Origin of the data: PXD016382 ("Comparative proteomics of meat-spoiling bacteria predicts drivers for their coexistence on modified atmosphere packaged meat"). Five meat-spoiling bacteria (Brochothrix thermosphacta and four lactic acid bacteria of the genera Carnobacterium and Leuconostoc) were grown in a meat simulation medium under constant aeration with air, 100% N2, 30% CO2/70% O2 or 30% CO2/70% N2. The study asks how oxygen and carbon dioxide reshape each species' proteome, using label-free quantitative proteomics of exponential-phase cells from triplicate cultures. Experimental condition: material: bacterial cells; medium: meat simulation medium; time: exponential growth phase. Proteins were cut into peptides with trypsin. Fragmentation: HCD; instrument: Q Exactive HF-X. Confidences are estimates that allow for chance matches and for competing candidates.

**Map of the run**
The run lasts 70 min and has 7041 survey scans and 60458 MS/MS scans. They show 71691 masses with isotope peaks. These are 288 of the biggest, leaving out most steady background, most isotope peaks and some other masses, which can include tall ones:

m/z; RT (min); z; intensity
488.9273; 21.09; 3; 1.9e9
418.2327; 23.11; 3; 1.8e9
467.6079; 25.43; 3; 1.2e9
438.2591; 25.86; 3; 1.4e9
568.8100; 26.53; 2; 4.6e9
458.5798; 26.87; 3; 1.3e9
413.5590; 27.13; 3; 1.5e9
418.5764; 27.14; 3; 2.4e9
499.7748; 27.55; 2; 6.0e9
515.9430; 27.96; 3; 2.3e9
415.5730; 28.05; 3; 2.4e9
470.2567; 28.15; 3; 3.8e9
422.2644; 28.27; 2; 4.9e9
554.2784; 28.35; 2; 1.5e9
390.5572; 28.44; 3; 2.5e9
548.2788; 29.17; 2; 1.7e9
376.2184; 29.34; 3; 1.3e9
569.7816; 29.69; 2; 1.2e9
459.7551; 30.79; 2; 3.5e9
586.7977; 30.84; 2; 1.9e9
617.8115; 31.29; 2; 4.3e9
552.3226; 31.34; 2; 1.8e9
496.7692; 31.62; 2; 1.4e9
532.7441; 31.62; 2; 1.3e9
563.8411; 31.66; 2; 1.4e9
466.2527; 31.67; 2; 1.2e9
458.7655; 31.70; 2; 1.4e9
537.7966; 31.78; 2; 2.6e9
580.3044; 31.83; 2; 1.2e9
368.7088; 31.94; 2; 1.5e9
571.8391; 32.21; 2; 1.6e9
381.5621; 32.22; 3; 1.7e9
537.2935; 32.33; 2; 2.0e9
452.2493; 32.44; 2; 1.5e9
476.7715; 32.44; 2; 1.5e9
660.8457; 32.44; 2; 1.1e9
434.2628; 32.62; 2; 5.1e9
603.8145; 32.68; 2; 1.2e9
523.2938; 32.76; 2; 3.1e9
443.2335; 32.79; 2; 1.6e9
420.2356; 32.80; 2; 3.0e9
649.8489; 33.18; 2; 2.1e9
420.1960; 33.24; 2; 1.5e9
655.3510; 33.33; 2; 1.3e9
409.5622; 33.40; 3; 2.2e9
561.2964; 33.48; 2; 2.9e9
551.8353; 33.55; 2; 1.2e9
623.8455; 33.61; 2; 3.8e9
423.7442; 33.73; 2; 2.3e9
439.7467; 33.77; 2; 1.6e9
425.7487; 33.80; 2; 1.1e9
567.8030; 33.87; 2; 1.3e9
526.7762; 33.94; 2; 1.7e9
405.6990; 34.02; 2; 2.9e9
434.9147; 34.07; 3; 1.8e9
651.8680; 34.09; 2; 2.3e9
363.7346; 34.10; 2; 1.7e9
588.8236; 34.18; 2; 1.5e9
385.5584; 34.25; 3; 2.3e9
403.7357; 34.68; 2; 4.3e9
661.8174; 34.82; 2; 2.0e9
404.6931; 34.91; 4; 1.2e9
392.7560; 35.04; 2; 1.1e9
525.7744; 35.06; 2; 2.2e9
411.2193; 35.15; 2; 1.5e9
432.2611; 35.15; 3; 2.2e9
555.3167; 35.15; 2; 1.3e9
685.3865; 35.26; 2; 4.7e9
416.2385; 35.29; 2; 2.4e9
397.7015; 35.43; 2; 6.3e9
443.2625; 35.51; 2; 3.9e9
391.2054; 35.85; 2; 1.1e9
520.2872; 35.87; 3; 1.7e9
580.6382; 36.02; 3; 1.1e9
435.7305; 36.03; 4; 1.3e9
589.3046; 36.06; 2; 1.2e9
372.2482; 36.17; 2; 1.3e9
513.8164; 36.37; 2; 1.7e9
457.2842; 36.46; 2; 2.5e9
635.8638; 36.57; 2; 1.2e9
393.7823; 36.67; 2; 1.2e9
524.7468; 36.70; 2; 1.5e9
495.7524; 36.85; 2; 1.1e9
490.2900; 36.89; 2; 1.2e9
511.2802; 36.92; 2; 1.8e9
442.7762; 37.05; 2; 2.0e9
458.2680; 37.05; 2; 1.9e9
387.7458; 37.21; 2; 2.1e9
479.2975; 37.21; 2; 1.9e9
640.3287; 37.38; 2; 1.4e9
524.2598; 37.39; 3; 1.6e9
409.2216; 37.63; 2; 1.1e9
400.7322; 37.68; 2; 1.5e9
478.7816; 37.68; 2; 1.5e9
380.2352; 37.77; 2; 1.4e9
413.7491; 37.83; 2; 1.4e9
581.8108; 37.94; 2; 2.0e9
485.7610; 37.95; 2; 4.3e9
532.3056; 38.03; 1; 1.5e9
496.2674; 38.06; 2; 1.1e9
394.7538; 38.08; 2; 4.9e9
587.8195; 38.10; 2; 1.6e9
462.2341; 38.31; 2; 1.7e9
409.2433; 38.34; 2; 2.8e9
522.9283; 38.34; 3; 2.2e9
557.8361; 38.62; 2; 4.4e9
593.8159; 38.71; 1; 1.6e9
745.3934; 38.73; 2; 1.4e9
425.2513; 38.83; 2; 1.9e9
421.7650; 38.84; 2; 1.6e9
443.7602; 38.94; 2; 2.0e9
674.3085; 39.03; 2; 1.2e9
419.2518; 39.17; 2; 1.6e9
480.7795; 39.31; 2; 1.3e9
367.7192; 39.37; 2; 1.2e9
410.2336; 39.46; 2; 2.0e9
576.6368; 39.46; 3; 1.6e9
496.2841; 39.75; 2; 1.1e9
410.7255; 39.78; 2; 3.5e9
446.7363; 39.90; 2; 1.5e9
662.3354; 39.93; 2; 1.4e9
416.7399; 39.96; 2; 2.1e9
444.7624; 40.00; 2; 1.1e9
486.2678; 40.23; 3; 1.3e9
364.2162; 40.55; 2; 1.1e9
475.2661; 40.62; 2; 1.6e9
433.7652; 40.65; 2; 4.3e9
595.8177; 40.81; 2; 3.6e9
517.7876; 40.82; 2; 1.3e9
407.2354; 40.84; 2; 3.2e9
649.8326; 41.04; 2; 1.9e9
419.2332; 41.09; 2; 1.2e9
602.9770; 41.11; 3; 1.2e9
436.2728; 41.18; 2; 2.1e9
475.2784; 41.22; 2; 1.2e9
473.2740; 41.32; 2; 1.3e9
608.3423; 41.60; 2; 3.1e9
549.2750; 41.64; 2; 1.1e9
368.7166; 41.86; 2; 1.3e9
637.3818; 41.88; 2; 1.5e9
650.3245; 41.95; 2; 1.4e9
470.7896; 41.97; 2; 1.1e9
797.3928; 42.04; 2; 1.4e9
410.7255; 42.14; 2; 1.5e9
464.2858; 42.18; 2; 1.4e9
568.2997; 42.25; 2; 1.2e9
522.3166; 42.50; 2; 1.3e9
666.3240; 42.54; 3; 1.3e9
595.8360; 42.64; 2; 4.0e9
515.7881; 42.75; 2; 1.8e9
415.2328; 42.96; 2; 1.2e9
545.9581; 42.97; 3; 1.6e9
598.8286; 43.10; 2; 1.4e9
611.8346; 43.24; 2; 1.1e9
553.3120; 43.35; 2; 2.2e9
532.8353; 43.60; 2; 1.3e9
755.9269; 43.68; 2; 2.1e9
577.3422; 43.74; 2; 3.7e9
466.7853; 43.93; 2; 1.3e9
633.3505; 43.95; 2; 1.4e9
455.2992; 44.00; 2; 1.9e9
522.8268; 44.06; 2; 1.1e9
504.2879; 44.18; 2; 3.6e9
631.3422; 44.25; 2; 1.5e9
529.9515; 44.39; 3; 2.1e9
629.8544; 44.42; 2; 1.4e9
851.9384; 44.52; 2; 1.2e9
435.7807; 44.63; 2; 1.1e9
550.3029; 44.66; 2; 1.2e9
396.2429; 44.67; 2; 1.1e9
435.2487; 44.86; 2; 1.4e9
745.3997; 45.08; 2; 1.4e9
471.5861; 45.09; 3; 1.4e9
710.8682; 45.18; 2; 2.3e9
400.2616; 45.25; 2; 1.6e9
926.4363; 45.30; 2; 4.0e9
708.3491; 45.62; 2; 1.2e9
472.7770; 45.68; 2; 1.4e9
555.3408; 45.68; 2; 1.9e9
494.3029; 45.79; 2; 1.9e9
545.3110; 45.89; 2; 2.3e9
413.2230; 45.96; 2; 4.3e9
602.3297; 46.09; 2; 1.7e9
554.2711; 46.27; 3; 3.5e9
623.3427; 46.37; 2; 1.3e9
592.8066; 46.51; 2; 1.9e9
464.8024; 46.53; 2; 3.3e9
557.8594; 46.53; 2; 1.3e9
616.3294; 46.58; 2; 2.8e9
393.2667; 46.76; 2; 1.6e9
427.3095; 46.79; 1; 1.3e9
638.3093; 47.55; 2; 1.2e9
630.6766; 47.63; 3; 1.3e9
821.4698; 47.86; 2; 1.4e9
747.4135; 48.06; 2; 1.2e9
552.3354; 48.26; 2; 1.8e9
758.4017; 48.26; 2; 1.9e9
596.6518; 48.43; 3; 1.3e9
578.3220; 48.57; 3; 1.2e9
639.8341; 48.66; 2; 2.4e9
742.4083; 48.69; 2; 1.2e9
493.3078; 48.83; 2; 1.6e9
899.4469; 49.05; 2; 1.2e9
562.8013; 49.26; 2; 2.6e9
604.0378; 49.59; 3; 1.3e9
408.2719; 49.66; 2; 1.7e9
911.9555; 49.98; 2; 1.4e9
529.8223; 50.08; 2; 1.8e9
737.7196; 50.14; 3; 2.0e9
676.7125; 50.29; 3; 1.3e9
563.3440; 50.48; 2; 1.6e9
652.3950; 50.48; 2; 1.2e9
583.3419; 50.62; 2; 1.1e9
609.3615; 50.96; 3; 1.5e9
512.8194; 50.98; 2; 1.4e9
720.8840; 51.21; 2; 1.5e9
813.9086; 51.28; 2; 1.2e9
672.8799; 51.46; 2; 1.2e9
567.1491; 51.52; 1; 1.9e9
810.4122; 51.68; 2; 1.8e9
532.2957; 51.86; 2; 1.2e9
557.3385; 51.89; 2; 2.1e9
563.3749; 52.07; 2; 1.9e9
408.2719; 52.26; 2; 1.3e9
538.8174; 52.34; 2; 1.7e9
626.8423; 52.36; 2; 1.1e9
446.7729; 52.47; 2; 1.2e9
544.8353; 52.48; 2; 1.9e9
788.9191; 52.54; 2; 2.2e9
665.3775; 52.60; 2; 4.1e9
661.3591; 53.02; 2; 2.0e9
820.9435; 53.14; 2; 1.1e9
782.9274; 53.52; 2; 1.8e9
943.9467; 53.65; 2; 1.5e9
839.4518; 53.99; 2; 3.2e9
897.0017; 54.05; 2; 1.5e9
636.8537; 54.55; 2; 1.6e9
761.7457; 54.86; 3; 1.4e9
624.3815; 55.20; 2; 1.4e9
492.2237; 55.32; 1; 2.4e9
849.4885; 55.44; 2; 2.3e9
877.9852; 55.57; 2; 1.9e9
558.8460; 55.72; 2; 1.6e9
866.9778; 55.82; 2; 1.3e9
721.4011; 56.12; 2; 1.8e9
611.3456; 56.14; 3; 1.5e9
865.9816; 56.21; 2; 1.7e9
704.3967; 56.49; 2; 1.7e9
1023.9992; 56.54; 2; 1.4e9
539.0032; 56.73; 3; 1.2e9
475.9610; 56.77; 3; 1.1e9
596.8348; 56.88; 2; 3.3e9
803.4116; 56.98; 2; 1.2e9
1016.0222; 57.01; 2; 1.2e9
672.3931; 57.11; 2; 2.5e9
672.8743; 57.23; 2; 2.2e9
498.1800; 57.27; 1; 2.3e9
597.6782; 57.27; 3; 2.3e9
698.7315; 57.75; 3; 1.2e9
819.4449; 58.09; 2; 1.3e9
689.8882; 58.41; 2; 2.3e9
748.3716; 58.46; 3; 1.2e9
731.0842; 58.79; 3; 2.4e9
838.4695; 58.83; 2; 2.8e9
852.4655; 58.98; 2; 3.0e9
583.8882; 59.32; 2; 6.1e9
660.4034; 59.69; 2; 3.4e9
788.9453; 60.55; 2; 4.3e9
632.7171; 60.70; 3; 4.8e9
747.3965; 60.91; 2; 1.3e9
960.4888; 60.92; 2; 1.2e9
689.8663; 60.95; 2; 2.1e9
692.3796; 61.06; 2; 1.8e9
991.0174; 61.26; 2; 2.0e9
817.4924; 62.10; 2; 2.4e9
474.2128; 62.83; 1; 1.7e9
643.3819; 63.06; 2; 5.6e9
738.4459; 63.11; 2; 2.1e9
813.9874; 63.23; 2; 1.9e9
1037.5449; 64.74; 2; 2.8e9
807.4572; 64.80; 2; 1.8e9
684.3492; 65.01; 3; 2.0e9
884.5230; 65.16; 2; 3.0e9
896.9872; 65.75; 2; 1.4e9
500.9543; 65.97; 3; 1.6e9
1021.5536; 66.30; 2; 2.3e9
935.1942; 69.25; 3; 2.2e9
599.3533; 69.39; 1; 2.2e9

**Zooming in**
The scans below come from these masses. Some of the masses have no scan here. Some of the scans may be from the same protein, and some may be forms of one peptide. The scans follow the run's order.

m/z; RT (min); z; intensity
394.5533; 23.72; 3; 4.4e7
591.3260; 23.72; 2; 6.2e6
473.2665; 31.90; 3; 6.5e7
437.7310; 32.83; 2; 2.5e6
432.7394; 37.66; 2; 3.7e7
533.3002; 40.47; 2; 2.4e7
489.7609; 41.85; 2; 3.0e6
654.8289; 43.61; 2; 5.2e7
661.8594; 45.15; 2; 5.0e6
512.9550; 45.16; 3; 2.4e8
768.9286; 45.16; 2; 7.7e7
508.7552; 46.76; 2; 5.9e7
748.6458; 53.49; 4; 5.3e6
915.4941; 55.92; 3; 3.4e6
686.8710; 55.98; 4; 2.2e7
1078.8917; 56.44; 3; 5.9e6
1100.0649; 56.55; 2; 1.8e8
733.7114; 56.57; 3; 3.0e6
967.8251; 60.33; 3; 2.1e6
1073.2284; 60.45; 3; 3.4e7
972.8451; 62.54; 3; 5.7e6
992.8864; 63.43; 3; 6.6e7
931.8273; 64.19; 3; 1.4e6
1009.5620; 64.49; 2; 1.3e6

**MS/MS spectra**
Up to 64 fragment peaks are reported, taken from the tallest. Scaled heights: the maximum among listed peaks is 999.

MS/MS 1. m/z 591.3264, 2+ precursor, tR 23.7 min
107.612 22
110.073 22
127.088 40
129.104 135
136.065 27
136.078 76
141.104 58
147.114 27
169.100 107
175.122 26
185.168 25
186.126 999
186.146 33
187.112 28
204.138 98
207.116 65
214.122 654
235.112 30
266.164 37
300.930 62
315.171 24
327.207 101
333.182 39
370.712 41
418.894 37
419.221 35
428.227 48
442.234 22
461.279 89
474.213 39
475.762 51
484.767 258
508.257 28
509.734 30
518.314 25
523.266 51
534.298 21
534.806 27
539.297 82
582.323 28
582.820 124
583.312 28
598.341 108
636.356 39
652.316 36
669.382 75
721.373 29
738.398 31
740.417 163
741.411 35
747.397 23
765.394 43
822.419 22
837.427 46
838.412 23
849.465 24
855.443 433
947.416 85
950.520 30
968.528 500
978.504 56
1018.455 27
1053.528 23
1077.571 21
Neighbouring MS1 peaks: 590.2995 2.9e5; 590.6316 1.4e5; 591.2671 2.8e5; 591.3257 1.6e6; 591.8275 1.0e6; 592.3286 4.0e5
Ion assignments: 110.07: immonium H; 129.10: y(1)-18; 147.11: y(1); 186.13: a(2); 187.11: y(2)-17; 204.14: y(2); 214.12: b(2); 266.16: HK internal; 315.17: y(3)-18; 327.21: b(3); 333.18: y(3); 370.71: y(7)^2; 419.22: y(8)-18^2; 428.23: y(8)^2; 442.23: b(4); 461.28: y(4); 475.76: y(9)-18^2; 484.77: y(9)^2; 534.30: y(10)^2; 582.32: precursor-18^2; 582.82: precursor-17^2; 598.34: y(5); 669.38: y(6); 721.37: b(7); 740.42: y(7); 837.43: y(8)-18; 838.41: y(8)-17; 849.47: b(8); 855.44: y(8); 950.52: y(9)-18; 968.53: y(9); 978.50: b(9)
Sequence: NVIDAAHKEGK
Chance of being right: 0.99
Protein: Phosphoenolpyruvate-protein phosphotransferase (ptsI, A0A2X0QXN3)

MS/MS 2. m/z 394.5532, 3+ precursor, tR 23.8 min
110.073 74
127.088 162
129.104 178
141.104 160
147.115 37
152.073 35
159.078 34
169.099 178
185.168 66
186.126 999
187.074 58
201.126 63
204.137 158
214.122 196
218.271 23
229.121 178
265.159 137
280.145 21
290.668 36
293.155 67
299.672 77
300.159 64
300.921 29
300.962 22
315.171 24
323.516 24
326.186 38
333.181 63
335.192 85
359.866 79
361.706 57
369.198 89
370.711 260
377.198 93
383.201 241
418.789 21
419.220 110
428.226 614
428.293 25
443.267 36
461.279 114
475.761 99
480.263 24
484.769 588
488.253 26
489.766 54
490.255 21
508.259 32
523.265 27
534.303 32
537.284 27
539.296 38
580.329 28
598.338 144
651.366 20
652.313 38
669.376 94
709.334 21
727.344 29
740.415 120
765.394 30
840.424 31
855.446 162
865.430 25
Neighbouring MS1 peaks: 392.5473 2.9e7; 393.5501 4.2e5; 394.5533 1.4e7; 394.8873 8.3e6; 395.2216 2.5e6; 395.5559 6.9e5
Same neutral mass as scan 1, at another charge and at about the same time. Shared peaks include scan 1's y(5), y(6), y(7), y(7)^2, y(8), y(8)^2, y(9)^2 and y(10)^2.
Ion assignments: 110.07: immonium H; 129.10: y(1)-18; 147.12: y(1); 159.08: DA-28 internal; 186.13: a(2); 187.07: DA internal; 201.13: ID-28 internal; 204.14: y(2); 214.12: b(2); 229.12: ID internal; 280.15: AAH internal; 290.67: y(5)-18^2; 299.67: y(5)^2; 300.16: IDA internal; 315.17: y(3)-18; 323.52: y(9)^3; 326.19: y(6)-18^2; 333.18: y(3); 335.19: y(6)^2; 361.71: y(7)-18^2; 370.71: y(7)^2; 419.22: y(8)-18^2; 428.23: y(8)^2; 443.27: y(4)-18; 461.28: y(4); 475.76: y(9)-18^2; 484.77: y(9)^2; 489.77: b(9)^2; 534.30: y(10)^2; 580.33: y(5)-18; 598.34: y(5); 651.37: y(6)-18; 669.38: y(6); 740.42: y(7); 855.45: y(8)
Sequence: NVIDAAHKEGK
Chance of being right: 0.99
Protein: Phosphoenolpyruvate-protein phosphotransferase (ptsI, A0A2X0QXN3)

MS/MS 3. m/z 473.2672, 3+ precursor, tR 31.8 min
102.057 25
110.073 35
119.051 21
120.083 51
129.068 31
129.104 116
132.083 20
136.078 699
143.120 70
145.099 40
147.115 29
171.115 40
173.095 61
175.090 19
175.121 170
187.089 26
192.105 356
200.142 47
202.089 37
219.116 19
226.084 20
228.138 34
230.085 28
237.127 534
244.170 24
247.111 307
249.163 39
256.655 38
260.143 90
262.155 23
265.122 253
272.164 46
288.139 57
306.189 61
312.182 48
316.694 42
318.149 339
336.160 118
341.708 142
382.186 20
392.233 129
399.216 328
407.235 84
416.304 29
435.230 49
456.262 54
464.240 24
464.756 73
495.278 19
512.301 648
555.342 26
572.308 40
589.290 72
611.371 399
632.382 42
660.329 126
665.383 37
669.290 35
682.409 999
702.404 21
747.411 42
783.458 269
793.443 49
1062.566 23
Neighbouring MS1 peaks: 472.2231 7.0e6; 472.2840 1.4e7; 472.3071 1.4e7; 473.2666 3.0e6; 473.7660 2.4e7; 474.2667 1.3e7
Ion assignments: 102.06: immonium E; 175.12: y(1); 200.14: y(3)-17^2; 316.69: y(5)^2; 416.30: y(3); 572.31: b(5); 632.38: y(5); 747.41: y(6); 1062.57: y(9)
Sequence: KNITDVDSEIKR
Chance of being right: 0.90
Protein: Phosphoenolpyruvate-protein phosphotransferase (ptsI, A0A2X0QXN3)

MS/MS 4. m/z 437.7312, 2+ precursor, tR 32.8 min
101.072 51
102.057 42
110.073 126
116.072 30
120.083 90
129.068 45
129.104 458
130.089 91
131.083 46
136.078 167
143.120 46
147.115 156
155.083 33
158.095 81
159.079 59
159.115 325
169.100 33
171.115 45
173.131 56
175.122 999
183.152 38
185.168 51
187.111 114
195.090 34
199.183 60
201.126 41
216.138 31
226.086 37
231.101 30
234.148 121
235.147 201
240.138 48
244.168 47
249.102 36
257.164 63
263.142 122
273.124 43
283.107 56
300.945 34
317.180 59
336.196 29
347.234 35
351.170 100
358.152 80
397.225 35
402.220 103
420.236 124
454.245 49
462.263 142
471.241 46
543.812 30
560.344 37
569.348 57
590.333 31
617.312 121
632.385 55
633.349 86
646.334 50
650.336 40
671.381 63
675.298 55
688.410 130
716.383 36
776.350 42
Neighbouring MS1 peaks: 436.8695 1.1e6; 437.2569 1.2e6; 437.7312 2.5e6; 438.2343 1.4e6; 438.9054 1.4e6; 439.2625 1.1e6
Ion assignments: 101.07: immonium Q; 110.07: immonium H; 129.07: y(1)-18; 131.08: a(2); 136.08: immonium Y; 159.08: b(2); 240.14: b(3)-18; 397.23: y(3); 454.25: y(4); 617.31: y(5); 716.38: y(6)
Sequence: ASVYGHLQ
Chance of being right: 0.70
Protein: Phosphoenolpyruvate-protein phosphotransferase (ptsI, A0A2X0QXN3), if the peptide is right

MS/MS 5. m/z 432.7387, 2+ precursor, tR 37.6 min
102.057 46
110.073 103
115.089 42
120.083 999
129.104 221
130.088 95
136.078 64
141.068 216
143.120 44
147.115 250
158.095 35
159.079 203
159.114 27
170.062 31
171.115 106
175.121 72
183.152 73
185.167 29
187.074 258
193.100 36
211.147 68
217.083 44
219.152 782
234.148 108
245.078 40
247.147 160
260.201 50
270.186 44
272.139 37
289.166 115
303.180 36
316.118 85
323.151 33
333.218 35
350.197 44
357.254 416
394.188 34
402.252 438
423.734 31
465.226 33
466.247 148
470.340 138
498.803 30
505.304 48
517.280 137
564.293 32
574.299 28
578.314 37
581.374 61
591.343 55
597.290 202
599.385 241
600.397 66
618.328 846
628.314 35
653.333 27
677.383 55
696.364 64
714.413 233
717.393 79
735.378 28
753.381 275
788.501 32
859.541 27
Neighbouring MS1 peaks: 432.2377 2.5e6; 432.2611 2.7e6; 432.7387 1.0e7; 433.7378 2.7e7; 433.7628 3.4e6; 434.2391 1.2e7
Ion assignments: 120.08: immonium F; 143.12: IG-28 internal; 158.10: y(1)-17; 171.12: IG internal; 175.12: y(1); 217.08: TD internal; 219.15: a(2); 247.15: b(2); 272.14: y(3)-17; 289.17: y(3); 350.20: y(7)-18^2; 402.25: y(4); 423.73: precursor-18^2; 517.28: y(5); 618.33: y(6); 717.39: y(7)
Sequence: FVTDIGGR
Chance of being right: 0.99
Protein: Phosphoenolpyruvate-protein phosphotransferase (ptsI, A0A2X0QXN3)

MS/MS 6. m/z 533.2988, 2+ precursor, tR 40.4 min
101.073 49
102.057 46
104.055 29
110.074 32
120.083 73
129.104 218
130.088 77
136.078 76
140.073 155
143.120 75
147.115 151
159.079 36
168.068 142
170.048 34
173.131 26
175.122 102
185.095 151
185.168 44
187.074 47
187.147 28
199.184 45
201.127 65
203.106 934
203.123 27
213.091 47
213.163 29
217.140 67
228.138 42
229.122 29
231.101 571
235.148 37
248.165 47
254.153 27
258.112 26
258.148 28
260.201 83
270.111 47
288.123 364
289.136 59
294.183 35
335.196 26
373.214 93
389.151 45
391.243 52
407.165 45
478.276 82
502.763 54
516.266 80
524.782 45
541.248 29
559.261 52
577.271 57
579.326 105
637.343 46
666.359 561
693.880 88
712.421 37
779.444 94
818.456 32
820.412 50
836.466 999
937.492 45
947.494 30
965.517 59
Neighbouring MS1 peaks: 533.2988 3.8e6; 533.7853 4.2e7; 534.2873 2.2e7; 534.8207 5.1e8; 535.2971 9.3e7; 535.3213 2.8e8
Ion assignments: 104.06: immonium M; 120.08: immonium F; 130.09: y(1)-17; 147.12: y(1); 294.18: y(2); 524.78: precursor-17^2; 937.49: y(8)
Sequence: KAQVMDVFK
Chance of being right: 0.90
Protein: Amidohydrolase (CNY62_01210, A0A1D2K2Z5)

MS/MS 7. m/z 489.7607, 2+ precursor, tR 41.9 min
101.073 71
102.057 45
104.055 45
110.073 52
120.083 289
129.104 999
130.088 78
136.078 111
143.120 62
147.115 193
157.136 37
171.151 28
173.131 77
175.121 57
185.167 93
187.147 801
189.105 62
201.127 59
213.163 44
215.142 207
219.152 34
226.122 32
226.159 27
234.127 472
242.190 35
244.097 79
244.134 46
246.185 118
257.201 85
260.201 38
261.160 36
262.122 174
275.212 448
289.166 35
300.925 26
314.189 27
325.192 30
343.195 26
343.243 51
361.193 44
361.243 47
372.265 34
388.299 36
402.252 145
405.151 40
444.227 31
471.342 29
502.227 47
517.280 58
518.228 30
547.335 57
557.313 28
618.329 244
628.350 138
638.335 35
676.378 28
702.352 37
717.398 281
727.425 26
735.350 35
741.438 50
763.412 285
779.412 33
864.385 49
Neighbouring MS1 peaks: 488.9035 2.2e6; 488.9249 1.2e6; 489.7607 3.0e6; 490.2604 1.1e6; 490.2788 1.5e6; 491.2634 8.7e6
Compared with scan 5, this peptide measures about 114.04 Da heavier. Shared peaks include that scan's y(1), y(3), y(4), y(5), y(6) and y(7). Shifted by that mass: that scan's b(2) to 361.19 (b(3) here).
Ion assignments: 120.08: immonium F; 175.12: y(1); 234.13: a(2); 262.12: b(2); 289.17: y(3); 361.19: b(3); 402.25: y(4); 444.23: b(4)-18; 517.28: y(5); 618.33: y(6); 717.40: y(7)
Sequence: [Carbamidomethyl]-GFVTDIGGR
Chance of being right: 0.70
Protein: Phosphoenolpyruvate-protein phosphotransferase (ptsI, A0A2X0QXN3), if the peptide is right

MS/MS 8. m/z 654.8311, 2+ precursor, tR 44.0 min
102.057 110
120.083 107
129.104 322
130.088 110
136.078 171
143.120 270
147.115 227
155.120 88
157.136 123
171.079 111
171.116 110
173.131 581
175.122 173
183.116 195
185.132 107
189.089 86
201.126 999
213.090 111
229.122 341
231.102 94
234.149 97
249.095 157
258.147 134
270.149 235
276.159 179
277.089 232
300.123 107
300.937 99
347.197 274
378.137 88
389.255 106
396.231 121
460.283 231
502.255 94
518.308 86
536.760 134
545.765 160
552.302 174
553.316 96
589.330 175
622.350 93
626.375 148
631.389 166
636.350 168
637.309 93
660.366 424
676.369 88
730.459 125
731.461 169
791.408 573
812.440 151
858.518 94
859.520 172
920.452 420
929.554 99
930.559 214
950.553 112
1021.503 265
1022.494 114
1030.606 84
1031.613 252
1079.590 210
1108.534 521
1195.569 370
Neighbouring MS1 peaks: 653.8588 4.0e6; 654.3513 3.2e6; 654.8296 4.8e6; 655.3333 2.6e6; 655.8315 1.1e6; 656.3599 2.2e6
Ion assignments: 102.06: immonium E; 129.10: y(1)-18; 130.09: y(1)-17; 147.12: y(1); 157.14: LA-28 internal; 171.08: ST-18 internal; 173.13: a(2); 183.12: b(2)-18; 185.13: LA internal; 189.09: ST internal; 201.13: b(2); 213.09: TE-18 internal; 231.10: TE internal; 258.15: y(2)-18; 270.15: b(3)-18; 276.16: y(2); 347.20: y(3); 460.28: y(4); 545.77: y(10)-18^2; 589.33: y(5); 660.37: y(6); 791.41: y(7); 920.45: y(8); 1021.50: y(9); 1108.53: y(10); 1195.57: y(11)
Sequence: LSSTEMAELAEK
Chance of being right: 0.99
Protein: Phosphoenolpyruvate-protein phosphotransferase (ptsI, A0A2X0QXN3)
Looks chimeric with: M[Oxidation]ETAQVLETIR/2 at m/z 653.85, with 175.12: y(1); 277.09: b(2); 378.14: b(3); 389.26: y(3); 631.39: y(5); 730.46: y(6); 858.52: y(7); 929.55: y(8); 1030.61: y(9)

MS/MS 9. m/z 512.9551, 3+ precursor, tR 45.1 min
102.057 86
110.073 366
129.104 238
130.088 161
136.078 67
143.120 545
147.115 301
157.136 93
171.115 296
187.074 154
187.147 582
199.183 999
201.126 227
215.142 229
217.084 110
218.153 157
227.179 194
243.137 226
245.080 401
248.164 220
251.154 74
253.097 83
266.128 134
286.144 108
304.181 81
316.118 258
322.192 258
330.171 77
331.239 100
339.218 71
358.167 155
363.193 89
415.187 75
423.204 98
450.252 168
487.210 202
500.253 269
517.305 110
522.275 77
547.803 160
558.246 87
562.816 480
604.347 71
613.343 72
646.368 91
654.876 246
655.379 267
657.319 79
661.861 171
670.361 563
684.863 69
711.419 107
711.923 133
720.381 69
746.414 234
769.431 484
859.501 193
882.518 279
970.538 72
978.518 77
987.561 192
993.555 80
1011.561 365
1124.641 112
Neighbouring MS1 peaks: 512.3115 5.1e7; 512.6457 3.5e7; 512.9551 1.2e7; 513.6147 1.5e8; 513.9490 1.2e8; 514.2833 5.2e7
Ion assignments: 129.10: y(1)-18; 130.09: y(1)-17; 136.08: immonium Y; 147.12: y(1); 187.15: a(2); 215.14: b(2); 330.17: b(3); 547.80: y(10)^2; 604.35: y(11)^2; 661.86: y(12)^2
Sequence: TLDIGGDKNLSYLK
Chance of being right: 0.90
Protein: Phosphoenolpyruvate-protein phosphotransferase (ptsI, A0A2X0QXN3)
Looks chimeric with: VADEIEIVGIHDTK/3 at m/z 513.61, with 171.12: b(2); 248.16: y(2); 286.14: b(3); 363.19: y(3); 415.19: b(4); 500.25: y(4); 613.34: y(5); 657.32: b(6); 670.36: y(6); 769.43: y(7); 882.52: y(8); 1011.56: y(9); 1124.64: y(10)

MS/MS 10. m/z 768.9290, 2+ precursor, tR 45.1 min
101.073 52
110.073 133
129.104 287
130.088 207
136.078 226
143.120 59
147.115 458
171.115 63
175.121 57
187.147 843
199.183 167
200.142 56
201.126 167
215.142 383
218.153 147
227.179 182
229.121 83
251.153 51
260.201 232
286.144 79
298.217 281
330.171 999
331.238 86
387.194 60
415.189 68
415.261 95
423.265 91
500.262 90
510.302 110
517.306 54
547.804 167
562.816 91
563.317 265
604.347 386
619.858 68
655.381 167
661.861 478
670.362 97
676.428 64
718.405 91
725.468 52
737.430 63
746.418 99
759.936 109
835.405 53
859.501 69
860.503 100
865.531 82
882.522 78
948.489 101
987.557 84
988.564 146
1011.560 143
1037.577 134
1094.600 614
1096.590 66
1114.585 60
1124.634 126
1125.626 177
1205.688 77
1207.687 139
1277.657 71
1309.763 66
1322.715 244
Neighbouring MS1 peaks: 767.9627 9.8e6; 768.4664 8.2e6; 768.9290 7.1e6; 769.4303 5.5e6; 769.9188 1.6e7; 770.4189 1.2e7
Same neutral mass as scan 9, in a different charge state and at about the same time. Recurring here: scan 9's b(2), b(3), y(1), y(10)^2, y(11)^2 and y(12)^2.
Ion assignments: 129.10: y(1)-18; 130.09: y(1)-17; 136.08: immonium Y; 143.12: IG-28 internal; 147.12: y(1); 171.12: IG internal; 187.15: a(2); 201.13: LS internal; 215.14: b(2); 229.12: LD internal; 260.20: y(2); 286.14: DIG internal; 330.17: b(3); 423.27: y(3); 510.30: y(4); 547.80: y(10)^2; 604.35: y(11)^2; 661.86: y(12)^2; 718.41: y(13)^2; 737.43: y(6); 865.53: y(7); 1037.58: y(9); 1094.60: y(10); 1114.59: b(11); 1207.69: y(11); 1277.66: b(12); 1322.72: y(12)
Sequence: TLDIGGDKNLSYLK
Chance of being right: 0.99
Protein: Phosphoenolpyruvate-protein phosphotransferase (ptsI, A0A2X0QXN3)
Looks chimeric with: LIALHQITQGELAK/2 at m/z 767.96, with 218.15: y(2); 227.18: b(2); 298.22: b(3); 331.24: y(3); 517.31: y(5); 676.43: b(6); 746.42: y(7); 859.50: y(8); 987.56: y(9)

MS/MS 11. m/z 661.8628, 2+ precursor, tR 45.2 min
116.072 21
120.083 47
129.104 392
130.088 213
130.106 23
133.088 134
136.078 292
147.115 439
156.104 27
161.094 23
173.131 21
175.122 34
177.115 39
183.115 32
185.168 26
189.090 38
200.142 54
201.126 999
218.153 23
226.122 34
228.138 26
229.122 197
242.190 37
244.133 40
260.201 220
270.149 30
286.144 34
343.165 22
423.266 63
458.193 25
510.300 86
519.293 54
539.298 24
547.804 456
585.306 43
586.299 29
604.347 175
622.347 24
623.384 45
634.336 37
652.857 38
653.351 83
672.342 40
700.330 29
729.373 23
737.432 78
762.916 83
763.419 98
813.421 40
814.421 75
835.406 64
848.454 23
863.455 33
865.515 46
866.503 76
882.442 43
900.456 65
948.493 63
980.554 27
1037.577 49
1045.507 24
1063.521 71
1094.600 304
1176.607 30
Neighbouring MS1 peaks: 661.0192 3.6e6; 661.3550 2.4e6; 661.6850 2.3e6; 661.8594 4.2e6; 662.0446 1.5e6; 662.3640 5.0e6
Compared with scan 10, the neutral mass is about 214.13 Da lighter. The two peak together, so the shorter may have broken off the longer in the ion source. Shared peaks include that scan's y(2), y(3), y(4), y(6), y(9), y(10), y(10)^2 and y(11)^2. Shifted by that mass: that scan's b(11) to 900.46 (b(9) here), b(12) to 1063.52 (b(10) here).
Ion assignments: 129.10: y(1)-18; 130.09: y(1)-17; 130.11: y(1)-18 M+1; 136.08: immonium Y; 147.12: y(1); 200.14: NL-28 internal; 201.13: a(2); 228.14: NL internal; 229.12: b(2); 242.19: y(2)-18; 244.13: DK internal; 260.20: y(2); 286.14: b(3); 343.17: b(4); 423.27: y(3); 458.19: b(5); 510.30: y(4); 519.29: y(9)^2; 547.80: y(10)^2; 604.35: y(11)^2; 623.38: y(5); 652.86: precursor-18^2; 653.35: precursor-17^2; 672.34: a(7); 700.33: b(7); 737.43: y(6); 813.42: b(8); 882.44: b(9)-18; 900.46: b(9); 980.55: y(8); 1037.58: y(9); 1045.51: b(10)-18; 1063.52: b(10); 1094.60: y(10); 1176.61: b(11)
Sequence: DIGGDKNLSYLK
Chance of being right: 0.99
Protein: Phosphoenolpyruvate-protein phosphotransferase (ptsI, A0A2X0QXN3)

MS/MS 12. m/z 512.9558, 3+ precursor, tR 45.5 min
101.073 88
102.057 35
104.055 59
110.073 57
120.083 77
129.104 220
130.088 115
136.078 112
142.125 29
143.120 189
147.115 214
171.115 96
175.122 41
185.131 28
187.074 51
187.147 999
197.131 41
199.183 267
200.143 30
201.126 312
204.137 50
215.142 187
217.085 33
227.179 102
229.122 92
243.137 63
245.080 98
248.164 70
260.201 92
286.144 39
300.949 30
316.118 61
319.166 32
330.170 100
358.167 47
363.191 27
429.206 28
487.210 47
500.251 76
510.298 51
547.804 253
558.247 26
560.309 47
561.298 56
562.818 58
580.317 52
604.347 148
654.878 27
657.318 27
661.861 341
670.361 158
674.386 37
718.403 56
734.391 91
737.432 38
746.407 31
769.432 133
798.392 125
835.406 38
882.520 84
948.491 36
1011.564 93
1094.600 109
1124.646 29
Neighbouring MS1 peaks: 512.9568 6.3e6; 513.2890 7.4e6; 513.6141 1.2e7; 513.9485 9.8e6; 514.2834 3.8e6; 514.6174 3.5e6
Same precursor as scan 9 and at about the same time. Shared peaks include that scan's b(2), b(3), y(1), y(10)^2, y(11)^2 and y(12)^2.
Ion assignments: 129.10: y(1)-18; 130.09: y(1)-17; 136.08: immonium Y; 147.12: y(1); 187.15: a(2); 197.13: b(2)-18; 201.13: LS internal; 215.14: b(2); 229.12: LD internal; 260.20: y(2); 330.17: b(3); 510.30: y(4); 547.80: y(10)^2; 604.35: y(11)^2; 661.86: y(12)^2; 718.40: y(13)^2; 737.43: y(6); 1094.60: y(10)
Sequence: TLDIGGDKNLSYLK
Chance of being right: 0.99
Protein: Phosphoenolpyruvate-protein phosphotransferase (ptsI, A0A2X0QXN3)
Looks chimeric with: VADEIEIVGIHDTK/3 at m/z 513.61, with 171.12: b(2); 248.16: y(2); 286.14: b(3); 363.19: y(3); 500.25: y(4); 657.32: b(6); 670.36: y(6); 769.43: y(7); 882.52: y(8); 1011.56: y(9); 1124.65: y(10)

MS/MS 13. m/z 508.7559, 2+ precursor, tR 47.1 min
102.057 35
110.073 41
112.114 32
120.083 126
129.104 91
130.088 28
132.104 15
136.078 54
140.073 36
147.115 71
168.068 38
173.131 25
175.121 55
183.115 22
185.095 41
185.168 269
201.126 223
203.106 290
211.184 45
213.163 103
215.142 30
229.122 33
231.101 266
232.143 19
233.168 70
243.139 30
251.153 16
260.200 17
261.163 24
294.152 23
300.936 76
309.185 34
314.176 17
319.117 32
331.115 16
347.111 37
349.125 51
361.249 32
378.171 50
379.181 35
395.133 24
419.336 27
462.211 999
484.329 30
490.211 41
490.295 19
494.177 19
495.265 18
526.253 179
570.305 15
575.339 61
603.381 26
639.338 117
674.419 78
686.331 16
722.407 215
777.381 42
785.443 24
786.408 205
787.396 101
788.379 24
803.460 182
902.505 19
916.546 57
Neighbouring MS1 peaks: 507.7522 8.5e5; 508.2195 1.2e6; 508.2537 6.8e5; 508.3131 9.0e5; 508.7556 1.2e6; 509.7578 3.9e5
Ion assignments: 102.06: immonium E; 120.08: immonium F; 175.12: y(1); 203.11: a(2); 231.10: b(2); 232.14: y(2); 378.17: b(3); 379.18: y(3); 526.25: y(4); 575.34: y(5)-64; 639.34: y(5); 722.41: y(6)-64; 786.41: y(6)
Sequence: TEFLFM[Oxidation]GR
Chance of being right: 0.99
Protein: Phosphoenolpyruvate-protein phosphotransferase (ptsI, A0A2X0QXN3)

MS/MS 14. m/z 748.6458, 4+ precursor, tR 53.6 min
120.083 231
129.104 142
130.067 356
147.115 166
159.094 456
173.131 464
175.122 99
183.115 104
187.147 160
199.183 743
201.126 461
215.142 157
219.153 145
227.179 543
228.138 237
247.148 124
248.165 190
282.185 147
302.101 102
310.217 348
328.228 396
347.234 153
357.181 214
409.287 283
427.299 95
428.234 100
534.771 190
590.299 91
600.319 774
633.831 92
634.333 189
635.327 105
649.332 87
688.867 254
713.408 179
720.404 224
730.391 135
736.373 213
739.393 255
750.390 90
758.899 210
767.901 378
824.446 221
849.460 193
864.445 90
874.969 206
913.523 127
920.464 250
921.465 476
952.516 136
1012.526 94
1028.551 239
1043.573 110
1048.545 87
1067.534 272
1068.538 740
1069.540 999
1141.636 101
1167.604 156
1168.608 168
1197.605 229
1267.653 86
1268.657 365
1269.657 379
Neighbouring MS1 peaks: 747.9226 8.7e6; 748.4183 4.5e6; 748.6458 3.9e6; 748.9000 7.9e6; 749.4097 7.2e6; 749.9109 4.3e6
Ion assignments: 129.10: y(1)-18; 147.12: y(1); 159.09: immonium W; 428.23: y(4); 688.87: y(12)^2; 730.39: y(13)-18^2; 739.39: y(13)^2; 758.90: y(14)-18^2; 767.90: y(14)^2; 824.45: y(15)^2; 874.97: y(16)^2
Sequence: VPTIQVATSC[Carbamidomethyl]WTIGTPTHTWQVVSHGK
Chance of being right: 0.85
Other candidates: VTPIQVATSC[Carbamidomethyl]WTIGTPTHTWQVVSHGK 0.05
These differ by one swap of neighbours.
Protein: Amidohydrolase (CNY62_01210, A0A1D2K2Z5)
Looks chimeric with: LITVFGNC[Carbamidomethyl]EIVTK/2 at m/z 747.42, with 227.18: b(2); 248.17: y(2); 328.23: b(3); 347.23: y(3); 427.30: b(4); 920.46: y(8); 1067.53: y(9); 1267.65: y(11)

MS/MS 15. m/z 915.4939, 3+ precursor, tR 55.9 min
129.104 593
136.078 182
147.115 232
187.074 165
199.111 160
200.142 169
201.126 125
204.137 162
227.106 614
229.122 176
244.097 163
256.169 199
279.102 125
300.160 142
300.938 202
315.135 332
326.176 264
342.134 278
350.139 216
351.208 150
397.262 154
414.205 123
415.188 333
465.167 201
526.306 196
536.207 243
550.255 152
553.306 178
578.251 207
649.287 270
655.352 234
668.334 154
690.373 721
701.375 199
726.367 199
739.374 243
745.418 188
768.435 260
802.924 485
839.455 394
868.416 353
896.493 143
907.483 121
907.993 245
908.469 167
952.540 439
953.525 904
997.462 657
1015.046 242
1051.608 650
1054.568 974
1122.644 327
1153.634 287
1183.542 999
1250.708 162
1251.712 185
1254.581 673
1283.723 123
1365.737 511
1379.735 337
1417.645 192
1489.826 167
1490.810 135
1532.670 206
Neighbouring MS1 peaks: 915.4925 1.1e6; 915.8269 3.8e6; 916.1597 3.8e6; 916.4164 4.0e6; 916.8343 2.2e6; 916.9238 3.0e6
Ion assignments: 129.10: y(1)-18; 147.12: y(1); 256.17: b(3); 315.14: AQD internal; 326.18: PEV internal; 342.13: DPE internal; 397.26: y(3); 414.21: VAQD internal; 526.31: y(4); 655.35: y(5); 690.37: y(12)^2; 726.37: b(7); 739.37: y(13)-17^2; 768.44: y(6); 839.46: b(8); 896.49: y(7); 952.54: b(9); 953.53: y(8); 1051.61: b(10); 1054.57: y(9); 1122.64: b(11); 1153.63: y(10); 1250.71: b(12); 1251.71: b(12) M+1; 1365.74: b(13); 1379.74: y(12)
Sequence: AAIFDAHLLVAQDPEVTGQIEEHIK
Chance of being right: 0.99
Protein: Phosphoenolpyruvate-protein phosphotransferase (ptsI, A0A2X0QXN3)
Looks chimeric with: ADIDYAWEEADTTFGK/2 at m/z 916.42, with 187.07: b(2); 204.14: y(2); 300.16: b(3); 351.21: y(3); 415.19: b(4); 553.31: y(5); 578.25: b(5); 649.29: b(6); 668.33: y(6); 868.42: y(8); 997.46: y(9); 1183.54: y(10); 1254.58: y(11); 1417.65: y(12); 1532.67: y(13)

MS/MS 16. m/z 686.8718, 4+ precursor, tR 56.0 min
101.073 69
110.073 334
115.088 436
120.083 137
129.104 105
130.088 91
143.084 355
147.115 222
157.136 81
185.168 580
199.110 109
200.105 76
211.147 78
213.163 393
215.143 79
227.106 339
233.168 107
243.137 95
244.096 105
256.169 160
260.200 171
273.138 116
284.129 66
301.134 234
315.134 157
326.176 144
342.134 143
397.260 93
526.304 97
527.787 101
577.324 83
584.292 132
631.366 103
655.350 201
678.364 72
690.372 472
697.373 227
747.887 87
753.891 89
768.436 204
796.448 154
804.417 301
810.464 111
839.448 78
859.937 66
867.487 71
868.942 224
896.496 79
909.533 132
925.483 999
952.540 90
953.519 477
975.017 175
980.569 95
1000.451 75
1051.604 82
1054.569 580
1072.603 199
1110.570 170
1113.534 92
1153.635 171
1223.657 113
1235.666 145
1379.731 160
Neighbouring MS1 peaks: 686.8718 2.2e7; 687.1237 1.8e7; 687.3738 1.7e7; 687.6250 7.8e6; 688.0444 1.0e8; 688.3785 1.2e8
Same neutral mass as scan 15, in a different charge state and at about the same time. Shared peaks include that scan's y(5), y(6), y(7), y(8), y(9), y(10), y(12) and y(12)^2.
Ion assignments: 101.07: immonium Q; 110.07: immonium H; 115.09: a(2); 120.08: immonium F; 129.10: y(1)-18; 130.09: y(1)-17; 143.08: b(2); 147.12: y(1); 185.17: LV-28 internal; 199.11: PE-28 internal; 200.11: AQ internal; 213.16: LV internal; 215.14: IE-28 internal; 227.11: PE internal; 243.14: IE internal; 244.10: QD internal; 256.17: b(3); 260.20: y(2); 315.13: AQD internal; 326.18: PEV internal; 342.13: DPE internal; 397.26: y(3); 526.30: y(4); 527.79: y(9)^2; 577.32: y(10)^2; 655.35: y(5); 690.37: y(12)^2; 747.89: y(13)^2; 768.44: y(6); 839.45: b(8); 896.50: y(7); 952.54: b(9); 953.52: y(8); 1051.60: b(10); 1054.57: y(9); 1153.64: y(10); 1379.73: y(12)
Sequence: AAIFDAHLLVAQDPEVTGQIEEHIK
Chance of being right: 0.99
Protein: Phosphoenolpyruvate-protein phosphotransferase (ptsI, A0A2X0QXN3)

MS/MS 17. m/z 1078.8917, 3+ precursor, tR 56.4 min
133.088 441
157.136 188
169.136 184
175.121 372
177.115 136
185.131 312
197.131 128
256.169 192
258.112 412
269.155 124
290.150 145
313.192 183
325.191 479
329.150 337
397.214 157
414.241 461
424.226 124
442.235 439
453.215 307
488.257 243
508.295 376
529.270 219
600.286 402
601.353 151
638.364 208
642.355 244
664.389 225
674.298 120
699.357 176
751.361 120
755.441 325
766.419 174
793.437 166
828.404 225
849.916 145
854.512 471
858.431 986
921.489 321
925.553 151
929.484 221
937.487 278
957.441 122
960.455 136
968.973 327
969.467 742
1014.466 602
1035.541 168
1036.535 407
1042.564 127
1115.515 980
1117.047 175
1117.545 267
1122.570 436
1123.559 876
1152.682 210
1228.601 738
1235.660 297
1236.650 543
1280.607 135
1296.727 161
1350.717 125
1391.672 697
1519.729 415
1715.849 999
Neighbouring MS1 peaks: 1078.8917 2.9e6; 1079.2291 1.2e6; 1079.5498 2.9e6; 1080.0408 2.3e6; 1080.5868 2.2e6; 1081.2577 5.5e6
Ion assignments: 175.12: y(1); 258.11: GAE internal; 414.24: GKEV internal; 424.23: y(8)-17^2; 508.30: y(4); 529.27: b(5); 642.36: b(6); 664.39: y(6); 755.44: b(7); 793.44: y(7); 854.51: b(8); 921.49: y(9); 925.55: b(9); 960.46: y(19)-18^2; 969.47: y(19)^2; 1036.54: y(10); 1123.56: y(11); 1152.68: b(11); 1236.65: y(12); 1296.73: b(13)
Sequence: DGKEVLLVANIGSPGDM[Oxidation]EGVISN[Deamidated]GAEGVGLYR picked at isotope +1
Chance of being right: 0.45
Other candidates: DGKEVLLVANIGSPGDM[Oxidation]EGVISNGAEGVGLYR picked at isotope +2 0.35; DGKEVLLVANIGSP[Oxidation]GDMEGVISNGAEGVGLYR picked at isotope +2 0.10
Protein: Phosphoenolpyruvate-protein phosphotransferase (ptsI, A0A2X0QXN3)

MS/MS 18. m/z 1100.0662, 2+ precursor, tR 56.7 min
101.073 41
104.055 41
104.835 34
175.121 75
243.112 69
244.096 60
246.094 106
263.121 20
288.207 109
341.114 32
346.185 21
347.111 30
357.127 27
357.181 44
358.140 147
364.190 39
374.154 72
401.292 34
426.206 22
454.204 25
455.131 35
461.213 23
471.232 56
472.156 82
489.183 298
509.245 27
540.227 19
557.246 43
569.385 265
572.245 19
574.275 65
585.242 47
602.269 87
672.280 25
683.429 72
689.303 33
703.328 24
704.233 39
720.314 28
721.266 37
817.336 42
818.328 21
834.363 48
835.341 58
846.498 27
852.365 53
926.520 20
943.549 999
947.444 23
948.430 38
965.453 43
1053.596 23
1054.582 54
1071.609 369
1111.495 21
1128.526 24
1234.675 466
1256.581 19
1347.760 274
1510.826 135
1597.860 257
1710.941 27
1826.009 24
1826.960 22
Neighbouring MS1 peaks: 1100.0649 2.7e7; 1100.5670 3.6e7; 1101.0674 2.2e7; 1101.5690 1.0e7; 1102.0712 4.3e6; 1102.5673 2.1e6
Ion assignments: 101.07: immonium Q; 104.06: immonium M; 175.12: y(1); 243.11: NQ internal; 244.10: QD internal; 246.09: b(2); 288.21: y(2); 357.13: b(3)-17; 357.18: QDI internal; 358.14: NQD internal; 364.19: ISY internal; 374.15: b(3); 401.29: y(3); 472.16: b(4)-17; 489.18: b(4); 569.39: y(5); 574.28: a(5); 585.24: b(5)-17; 602.27: b(5); 672.28: b(6)-17; 683.43: y(6); 689.30: b(6); 834.36: b(7)-18; 835.34: b(7)-17; 846.50: y(7); 852.37: b(7); 926.52: y(8)-17; 943.55: y(8); 947.44: b(8)-18; 948.43: b(8)-17; 965.45: b(8); 1054.58: y(9)-17; 1071.61: y(9); 1111.50: b(9)-17; 1128.53: b(9); 1234.68: y(10); 1256.58: b(10); 1347.76: y(11); 1510.83: y(12); 1597.86: y(13); 1710.94: y(14)
Sequence: MNQDISYLYQPYNPAILR
Chance of being right: 0.98
Protein: Phosphoenolpyruvate-protein phosphotransferase (ptsI, A0A2X0QXN3)

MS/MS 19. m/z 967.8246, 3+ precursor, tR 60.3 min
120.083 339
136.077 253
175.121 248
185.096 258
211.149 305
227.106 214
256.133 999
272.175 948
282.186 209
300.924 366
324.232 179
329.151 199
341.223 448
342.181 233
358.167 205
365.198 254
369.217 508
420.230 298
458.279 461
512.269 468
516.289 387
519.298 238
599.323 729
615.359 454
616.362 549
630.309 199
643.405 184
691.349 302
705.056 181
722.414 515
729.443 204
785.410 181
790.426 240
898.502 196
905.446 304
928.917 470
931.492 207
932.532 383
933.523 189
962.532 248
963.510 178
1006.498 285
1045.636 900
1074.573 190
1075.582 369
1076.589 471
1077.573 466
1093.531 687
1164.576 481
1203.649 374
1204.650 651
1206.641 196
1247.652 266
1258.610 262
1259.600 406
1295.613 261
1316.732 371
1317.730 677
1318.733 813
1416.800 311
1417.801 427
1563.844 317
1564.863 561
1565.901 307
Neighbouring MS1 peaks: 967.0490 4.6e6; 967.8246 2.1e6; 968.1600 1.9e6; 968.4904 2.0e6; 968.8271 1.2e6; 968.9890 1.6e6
Ion assignments: 120.08: immonium F; 324.23: IPL internal; 365.20: b(3); 420.23: y(3); 512.27: b(4); 519.30: y(4); 691.35: y(6); 722.41: b(6); 790.43: y(7); 905.45: y(8); 928.92: y(17)^2; 1006.50: y(9); 1045.64: b(9); 1093.53: y(10); 1164.58: y(11); 1295.61: y(12)
Sequence: INHFPIPLLPESTM[Oxidation]MASTDVGDVSWK
Chance of being right: 0.85
Protein: Amidohydrolase (CNY62_01210, A0A1D2K2Z5)

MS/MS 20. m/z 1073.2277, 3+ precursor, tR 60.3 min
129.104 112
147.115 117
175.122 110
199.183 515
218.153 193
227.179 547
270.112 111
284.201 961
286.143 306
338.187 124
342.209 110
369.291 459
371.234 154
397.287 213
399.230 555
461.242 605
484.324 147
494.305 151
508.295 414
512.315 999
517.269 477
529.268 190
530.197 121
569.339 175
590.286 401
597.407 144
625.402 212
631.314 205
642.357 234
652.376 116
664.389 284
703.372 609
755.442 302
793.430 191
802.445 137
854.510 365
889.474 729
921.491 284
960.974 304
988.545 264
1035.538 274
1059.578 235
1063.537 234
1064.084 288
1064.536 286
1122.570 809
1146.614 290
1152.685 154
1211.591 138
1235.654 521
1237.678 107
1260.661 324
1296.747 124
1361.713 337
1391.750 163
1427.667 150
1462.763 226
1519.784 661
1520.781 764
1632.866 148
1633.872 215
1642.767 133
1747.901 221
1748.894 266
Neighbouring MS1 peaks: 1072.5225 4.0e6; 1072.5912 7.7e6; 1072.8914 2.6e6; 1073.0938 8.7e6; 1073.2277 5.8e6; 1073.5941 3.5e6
Ion assignments: 175.12: y(1); 270.11: PGD internal; 284.20: LVA internal; 286.14: EGV internal; 338.19: y(2); 342.21: EVL internal; 397.29: LLVA internal; 399.23: EGVI internal; 508.30: y(4); 529.27: b(5); 530.20: PGDME internal; 642.36: b(6); 664.39: y(6); 755.44: b(7); 793.43: y(7); 854.51: b(8); 921.49: y(9); 960.97: y(19)^2; 1035.54: y(10); 1122.57: y(11); 1152.69: b(11); 1235.65: y(12); 1296.75: b(13); 1391.75: y(14); 1520.78: y(15)
Sequence: DGKEVLLVANIGSPGDMEGVISNGAEGVGLYR picked at isotope +1
Chance of being right: 0.99
Protein: Phosphoenolpyruvate-protein phosphotransferase (ptsI, A0A2X0QXN3)

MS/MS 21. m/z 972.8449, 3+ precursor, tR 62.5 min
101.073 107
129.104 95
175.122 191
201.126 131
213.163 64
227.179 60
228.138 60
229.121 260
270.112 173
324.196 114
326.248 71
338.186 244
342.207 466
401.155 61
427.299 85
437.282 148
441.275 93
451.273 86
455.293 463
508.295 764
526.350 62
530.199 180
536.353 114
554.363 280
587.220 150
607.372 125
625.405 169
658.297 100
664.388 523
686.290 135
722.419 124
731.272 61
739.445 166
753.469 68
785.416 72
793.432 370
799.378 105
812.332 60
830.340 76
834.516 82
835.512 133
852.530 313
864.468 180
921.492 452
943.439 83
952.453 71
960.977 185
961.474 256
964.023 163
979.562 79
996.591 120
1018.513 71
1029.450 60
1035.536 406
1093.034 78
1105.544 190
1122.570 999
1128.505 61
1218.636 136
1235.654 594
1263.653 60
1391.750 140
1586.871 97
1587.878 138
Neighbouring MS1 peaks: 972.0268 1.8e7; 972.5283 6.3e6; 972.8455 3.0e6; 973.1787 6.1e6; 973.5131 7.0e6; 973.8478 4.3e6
Ion assignments: 175.12: y(1); 201.13: a(2); 213.16: VL internal; 227.18: LL internal; 228.14: NI internal; 229.12: b(2); 270.11: PGD internal; 324.20: b(3)-18; 326.25: VLL internal; 338.19: y(2); 342.21: b(3); 401.16: PGDM internal; 427.30: a(4); 437.28: b(4)-18; 451.27: y(3); 455.29: b(4); 508.30: y(4); 530.20: PGDME internal; 536.35: b(5)-18; 554.36: b(5); 587.22: PGDMEG internal; 625.41: b(6); 664.39: y(6); 722.42: b(7)-17; 739.45: b(7); 793.43: y(7); 834.52: b(8)-18; 835.51: b(8)-17; 852.53: b(8); 864.47: y(8); 921.49: y(9); 952.45: y(19)-17^2; 960.98: y(19)^2; 961.47: y(19)^2 M+1; 979.56: b(10)-17; 996.59: b(10); 1018.51: y(10)-17; 1035.54: y(10); 1105.54: y(11)-17; 1122.57: y(11); 1218.64: y(12)-17; 1235.65: y(12); 1391.75: y(14)
Sequence: EVLLVANIGSPGDMEGVISNGAEGVGLYR
Chance of being right: 0.99
Protein: Phosphoenolpyruvate-protein phosphotransferase (ptsI, A0A2X0QXN3)

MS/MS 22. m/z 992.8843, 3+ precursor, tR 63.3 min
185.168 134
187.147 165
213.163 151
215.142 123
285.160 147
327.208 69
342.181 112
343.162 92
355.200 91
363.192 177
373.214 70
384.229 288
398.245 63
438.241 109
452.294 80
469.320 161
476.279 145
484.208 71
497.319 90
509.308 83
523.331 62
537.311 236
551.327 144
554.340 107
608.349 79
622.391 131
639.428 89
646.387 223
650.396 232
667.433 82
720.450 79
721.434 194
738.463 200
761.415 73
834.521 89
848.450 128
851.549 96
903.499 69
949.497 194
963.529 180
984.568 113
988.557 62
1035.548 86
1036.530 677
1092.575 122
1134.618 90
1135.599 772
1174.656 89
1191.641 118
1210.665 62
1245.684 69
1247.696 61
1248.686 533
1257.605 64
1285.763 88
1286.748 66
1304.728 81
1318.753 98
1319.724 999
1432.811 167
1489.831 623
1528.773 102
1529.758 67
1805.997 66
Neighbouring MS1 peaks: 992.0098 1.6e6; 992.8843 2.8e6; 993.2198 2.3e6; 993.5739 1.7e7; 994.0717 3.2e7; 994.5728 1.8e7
Ion assignments: 187.15: a(2); 215.14: b(2); 355.20: b(4)-18; 373.21: b(4); 551.33: y(4); 903.50: y(16)^2; 963.53: y(8); 988.56: y(18)^2; 1092.58: y(9); 1191.64: y(10); 1245.68: y(24)^2; 1304.73: y(11); 1806.00: y(16)
Sequence: TLTGIAASDGIAVGPAYLLVEPDLSFEKK picked at isotope +1
Chance of being right: 0.90
Protein: Phosphoenolpyruvate-protein phosphotransferase (ptsI, A0A2X0QXN3)

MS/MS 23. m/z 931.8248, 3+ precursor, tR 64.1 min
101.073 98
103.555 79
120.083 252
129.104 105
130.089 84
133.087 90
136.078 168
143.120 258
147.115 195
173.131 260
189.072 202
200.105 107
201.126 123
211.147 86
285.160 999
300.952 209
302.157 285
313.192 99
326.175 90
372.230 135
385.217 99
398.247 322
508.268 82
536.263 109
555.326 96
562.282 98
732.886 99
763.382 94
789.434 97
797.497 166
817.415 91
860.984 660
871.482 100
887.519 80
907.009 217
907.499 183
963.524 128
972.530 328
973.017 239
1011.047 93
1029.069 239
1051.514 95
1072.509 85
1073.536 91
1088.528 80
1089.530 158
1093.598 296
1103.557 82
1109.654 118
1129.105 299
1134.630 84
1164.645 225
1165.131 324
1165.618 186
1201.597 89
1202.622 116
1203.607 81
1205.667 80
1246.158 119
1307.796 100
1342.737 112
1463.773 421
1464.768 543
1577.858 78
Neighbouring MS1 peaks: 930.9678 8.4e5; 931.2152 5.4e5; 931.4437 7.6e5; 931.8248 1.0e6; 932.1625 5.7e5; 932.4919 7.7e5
Ion assignments: 101.07: immonium Q; 129.10: y(1)-18; 130.09: y(1)-17; 136.08: immonium Y; 147.12: y(1); 189.07: b(2); 201.13: y(2)-17; 302.16: b(3); 313.19: IQA internal; 508.27: a(5); 536.26: b(5); 797.50: y(8); 871.48: y(17)^2; 907.01: y(18)^2; 963.52: y(19)-18^2; 972.53: y(19)^2; 1029.07: y(20)^2; 1051.51: b(10); 1073.54: b(21)-18^2; 1093.60: y(21)^2; 1129.11: y(22)^2; 1134.63: y(11); 1205.67: y(12); 1246.16: y(24)^2; 1342.74: y(13)
Sequence: GMLYAAELMANTAIHAAEHPAVIQAAK picked at isotope +1
Chance of being right: 0.90
Protein: Amidohydrolase (CNY62_01210, A0A1D2K2Z5)

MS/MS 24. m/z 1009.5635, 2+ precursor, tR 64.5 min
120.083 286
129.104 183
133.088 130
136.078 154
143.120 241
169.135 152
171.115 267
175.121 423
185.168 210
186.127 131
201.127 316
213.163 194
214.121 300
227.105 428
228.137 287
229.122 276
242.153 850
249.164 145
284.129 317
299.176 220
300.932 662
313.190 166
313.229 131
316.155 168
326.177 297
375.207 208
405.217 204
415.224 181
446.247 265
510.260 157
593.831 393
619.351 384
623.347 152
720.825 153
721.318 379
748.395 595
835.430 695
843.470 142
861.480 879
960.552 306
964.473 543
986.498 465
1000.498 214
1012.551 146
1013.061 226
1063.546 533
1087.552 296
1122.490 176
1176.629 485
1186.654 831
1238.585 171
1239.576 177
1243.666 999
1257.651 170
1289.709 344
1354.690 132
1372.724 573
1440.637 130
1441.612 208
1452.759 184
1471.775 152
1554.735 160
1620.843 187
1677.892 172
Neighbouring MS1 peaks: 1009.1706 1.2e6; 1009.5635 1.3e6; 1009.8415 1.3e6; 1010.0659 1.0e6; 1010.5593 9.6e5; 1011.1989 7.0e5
Ion assignments: 120.08: immonium F; 129.10: y(1)-18; 136.08: immonium Y; 143.12: a(2); 171.12: b(2); 228.14: AVG internal; 242.15: b(3); 316.16: DLS internal; 326.18: VEP internal; 405.22: y(3)-18; 510.26: y(4); 623.35: y(5); 835.43: y(7); 964.47: y(8); 1063.55: y(9); 1176.63: y(10); 1289.71: y(11); 1452.76: y(12); 1620.84: y(14); 1677.89: y(15)
Sequence: GIAVGPAYLLVEPDLSFEK
Chance of being right: 0.99
Protein: Phosphoenolpyruvate-protein phosphotransferase (ptsI, A0A2X0QXN3)

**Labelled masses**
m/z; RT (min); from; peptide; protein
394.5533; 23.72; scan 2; NVIDAAHKEGK; ptsI
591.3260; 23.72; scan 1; NVIDAAHKEGK; ptsI
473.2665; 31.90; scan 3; KNITDVDSEIKR; ptsI
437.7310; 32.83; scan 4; ASVYGHLQ (uncertain); ptsI, if the peptide is right
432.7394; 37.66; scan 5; FVTDIGGR; ptsI
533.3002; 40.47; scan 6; KAQVMDVFK; Amidohydrolase (A0A1D2K2Z5)
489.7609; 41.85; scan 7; [Carbamidomethyl]-GFVTDIGGR (uncertain); ptsI, if the peptide is right
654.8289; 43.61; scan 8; LSSTEMAELAEK; ptsI
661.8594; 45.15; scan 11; DIGGDKNLSYLK; ptsI
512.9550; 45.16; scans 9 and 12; TLDIGGDKNLSYLK; ptsI
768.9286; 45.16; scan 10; TLDIGGDKNLSYLK; ptsI
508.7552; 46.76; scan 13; TEFLFM[Oxidation]GR; ptsI
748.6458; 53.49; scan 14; VPTIQVATSC[Carbamidomethyl]WTIGTPTHTWQVVSHGK; Amidohydrolase (A0A1D2K2Z5)
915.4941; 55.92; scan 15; AAIFDAHLLVAQDPEVTGQIEEHIK; ptsI
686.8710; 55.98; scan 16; AAIFDAHLLVAQDPEVTGQIEEHIK; ptsI
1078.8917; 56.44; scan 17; DGKEVLLVANIGSPGDM[Oxidation]EGVISN[Deamidated]GAEGVGLYR picked at isotope +1 (modification uncertain); ptsI
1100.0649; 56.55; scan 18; MNQDISYLYQPYNPAILR; ptsI
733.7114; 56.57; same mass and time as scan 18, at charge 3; MNQDISYLYQPYNPAILR; ptsI
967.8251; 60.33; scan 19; INHFPIPLLPESTM[Oxidation]MASTDVGDVSWK; Amidohydrolase (A0A1D2K2Z5)
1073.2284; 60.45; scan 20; DGKEVLLVANIGSPGDMEGVISNGAEGVGLYR picked at isotope +1; ptsI
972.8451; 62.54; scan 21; EVLLVANIGSPGDMEGVISNGAEGVGLYR; ptsI
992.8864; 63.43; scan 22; TLTGIAASDGIAVGPAYLLVEPDLSFEKK picked at isotope +1; ptsI
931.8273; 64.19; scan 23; GMLYAAELMANTAIHAAEHPAVIQAAK picked at isotope +1; Amidohydrolase (A0A1D2K2Z5)
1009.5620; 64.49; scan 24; GIAVGPAYLLVEPDLSFEK; ptsI

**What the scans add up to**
- Scans 1, 2, 3, 5, 8, 9, 10, 11, 12, 13, 15, 16, 17, 18, 20, 21, 22 and 24: 13 peptides of Phosphoenolpyruvate-protein phosphotransferase (ptsI, A0A2X0QXN3). These scans cover residues 5-44, 72-96, 180-187, 266-305, 335-348, 468-485, 489-499 and 542-553 of its 572 residues. Scans 4 and 7 may belong here too.
- Scans 6, 14, 19 and 23: 4 peptides of Amidohydrolase (CNY62_01210, A0A1D2K2Z5). These scans cover residues 260-268, 358-410 and 417-443 of its 465 residues.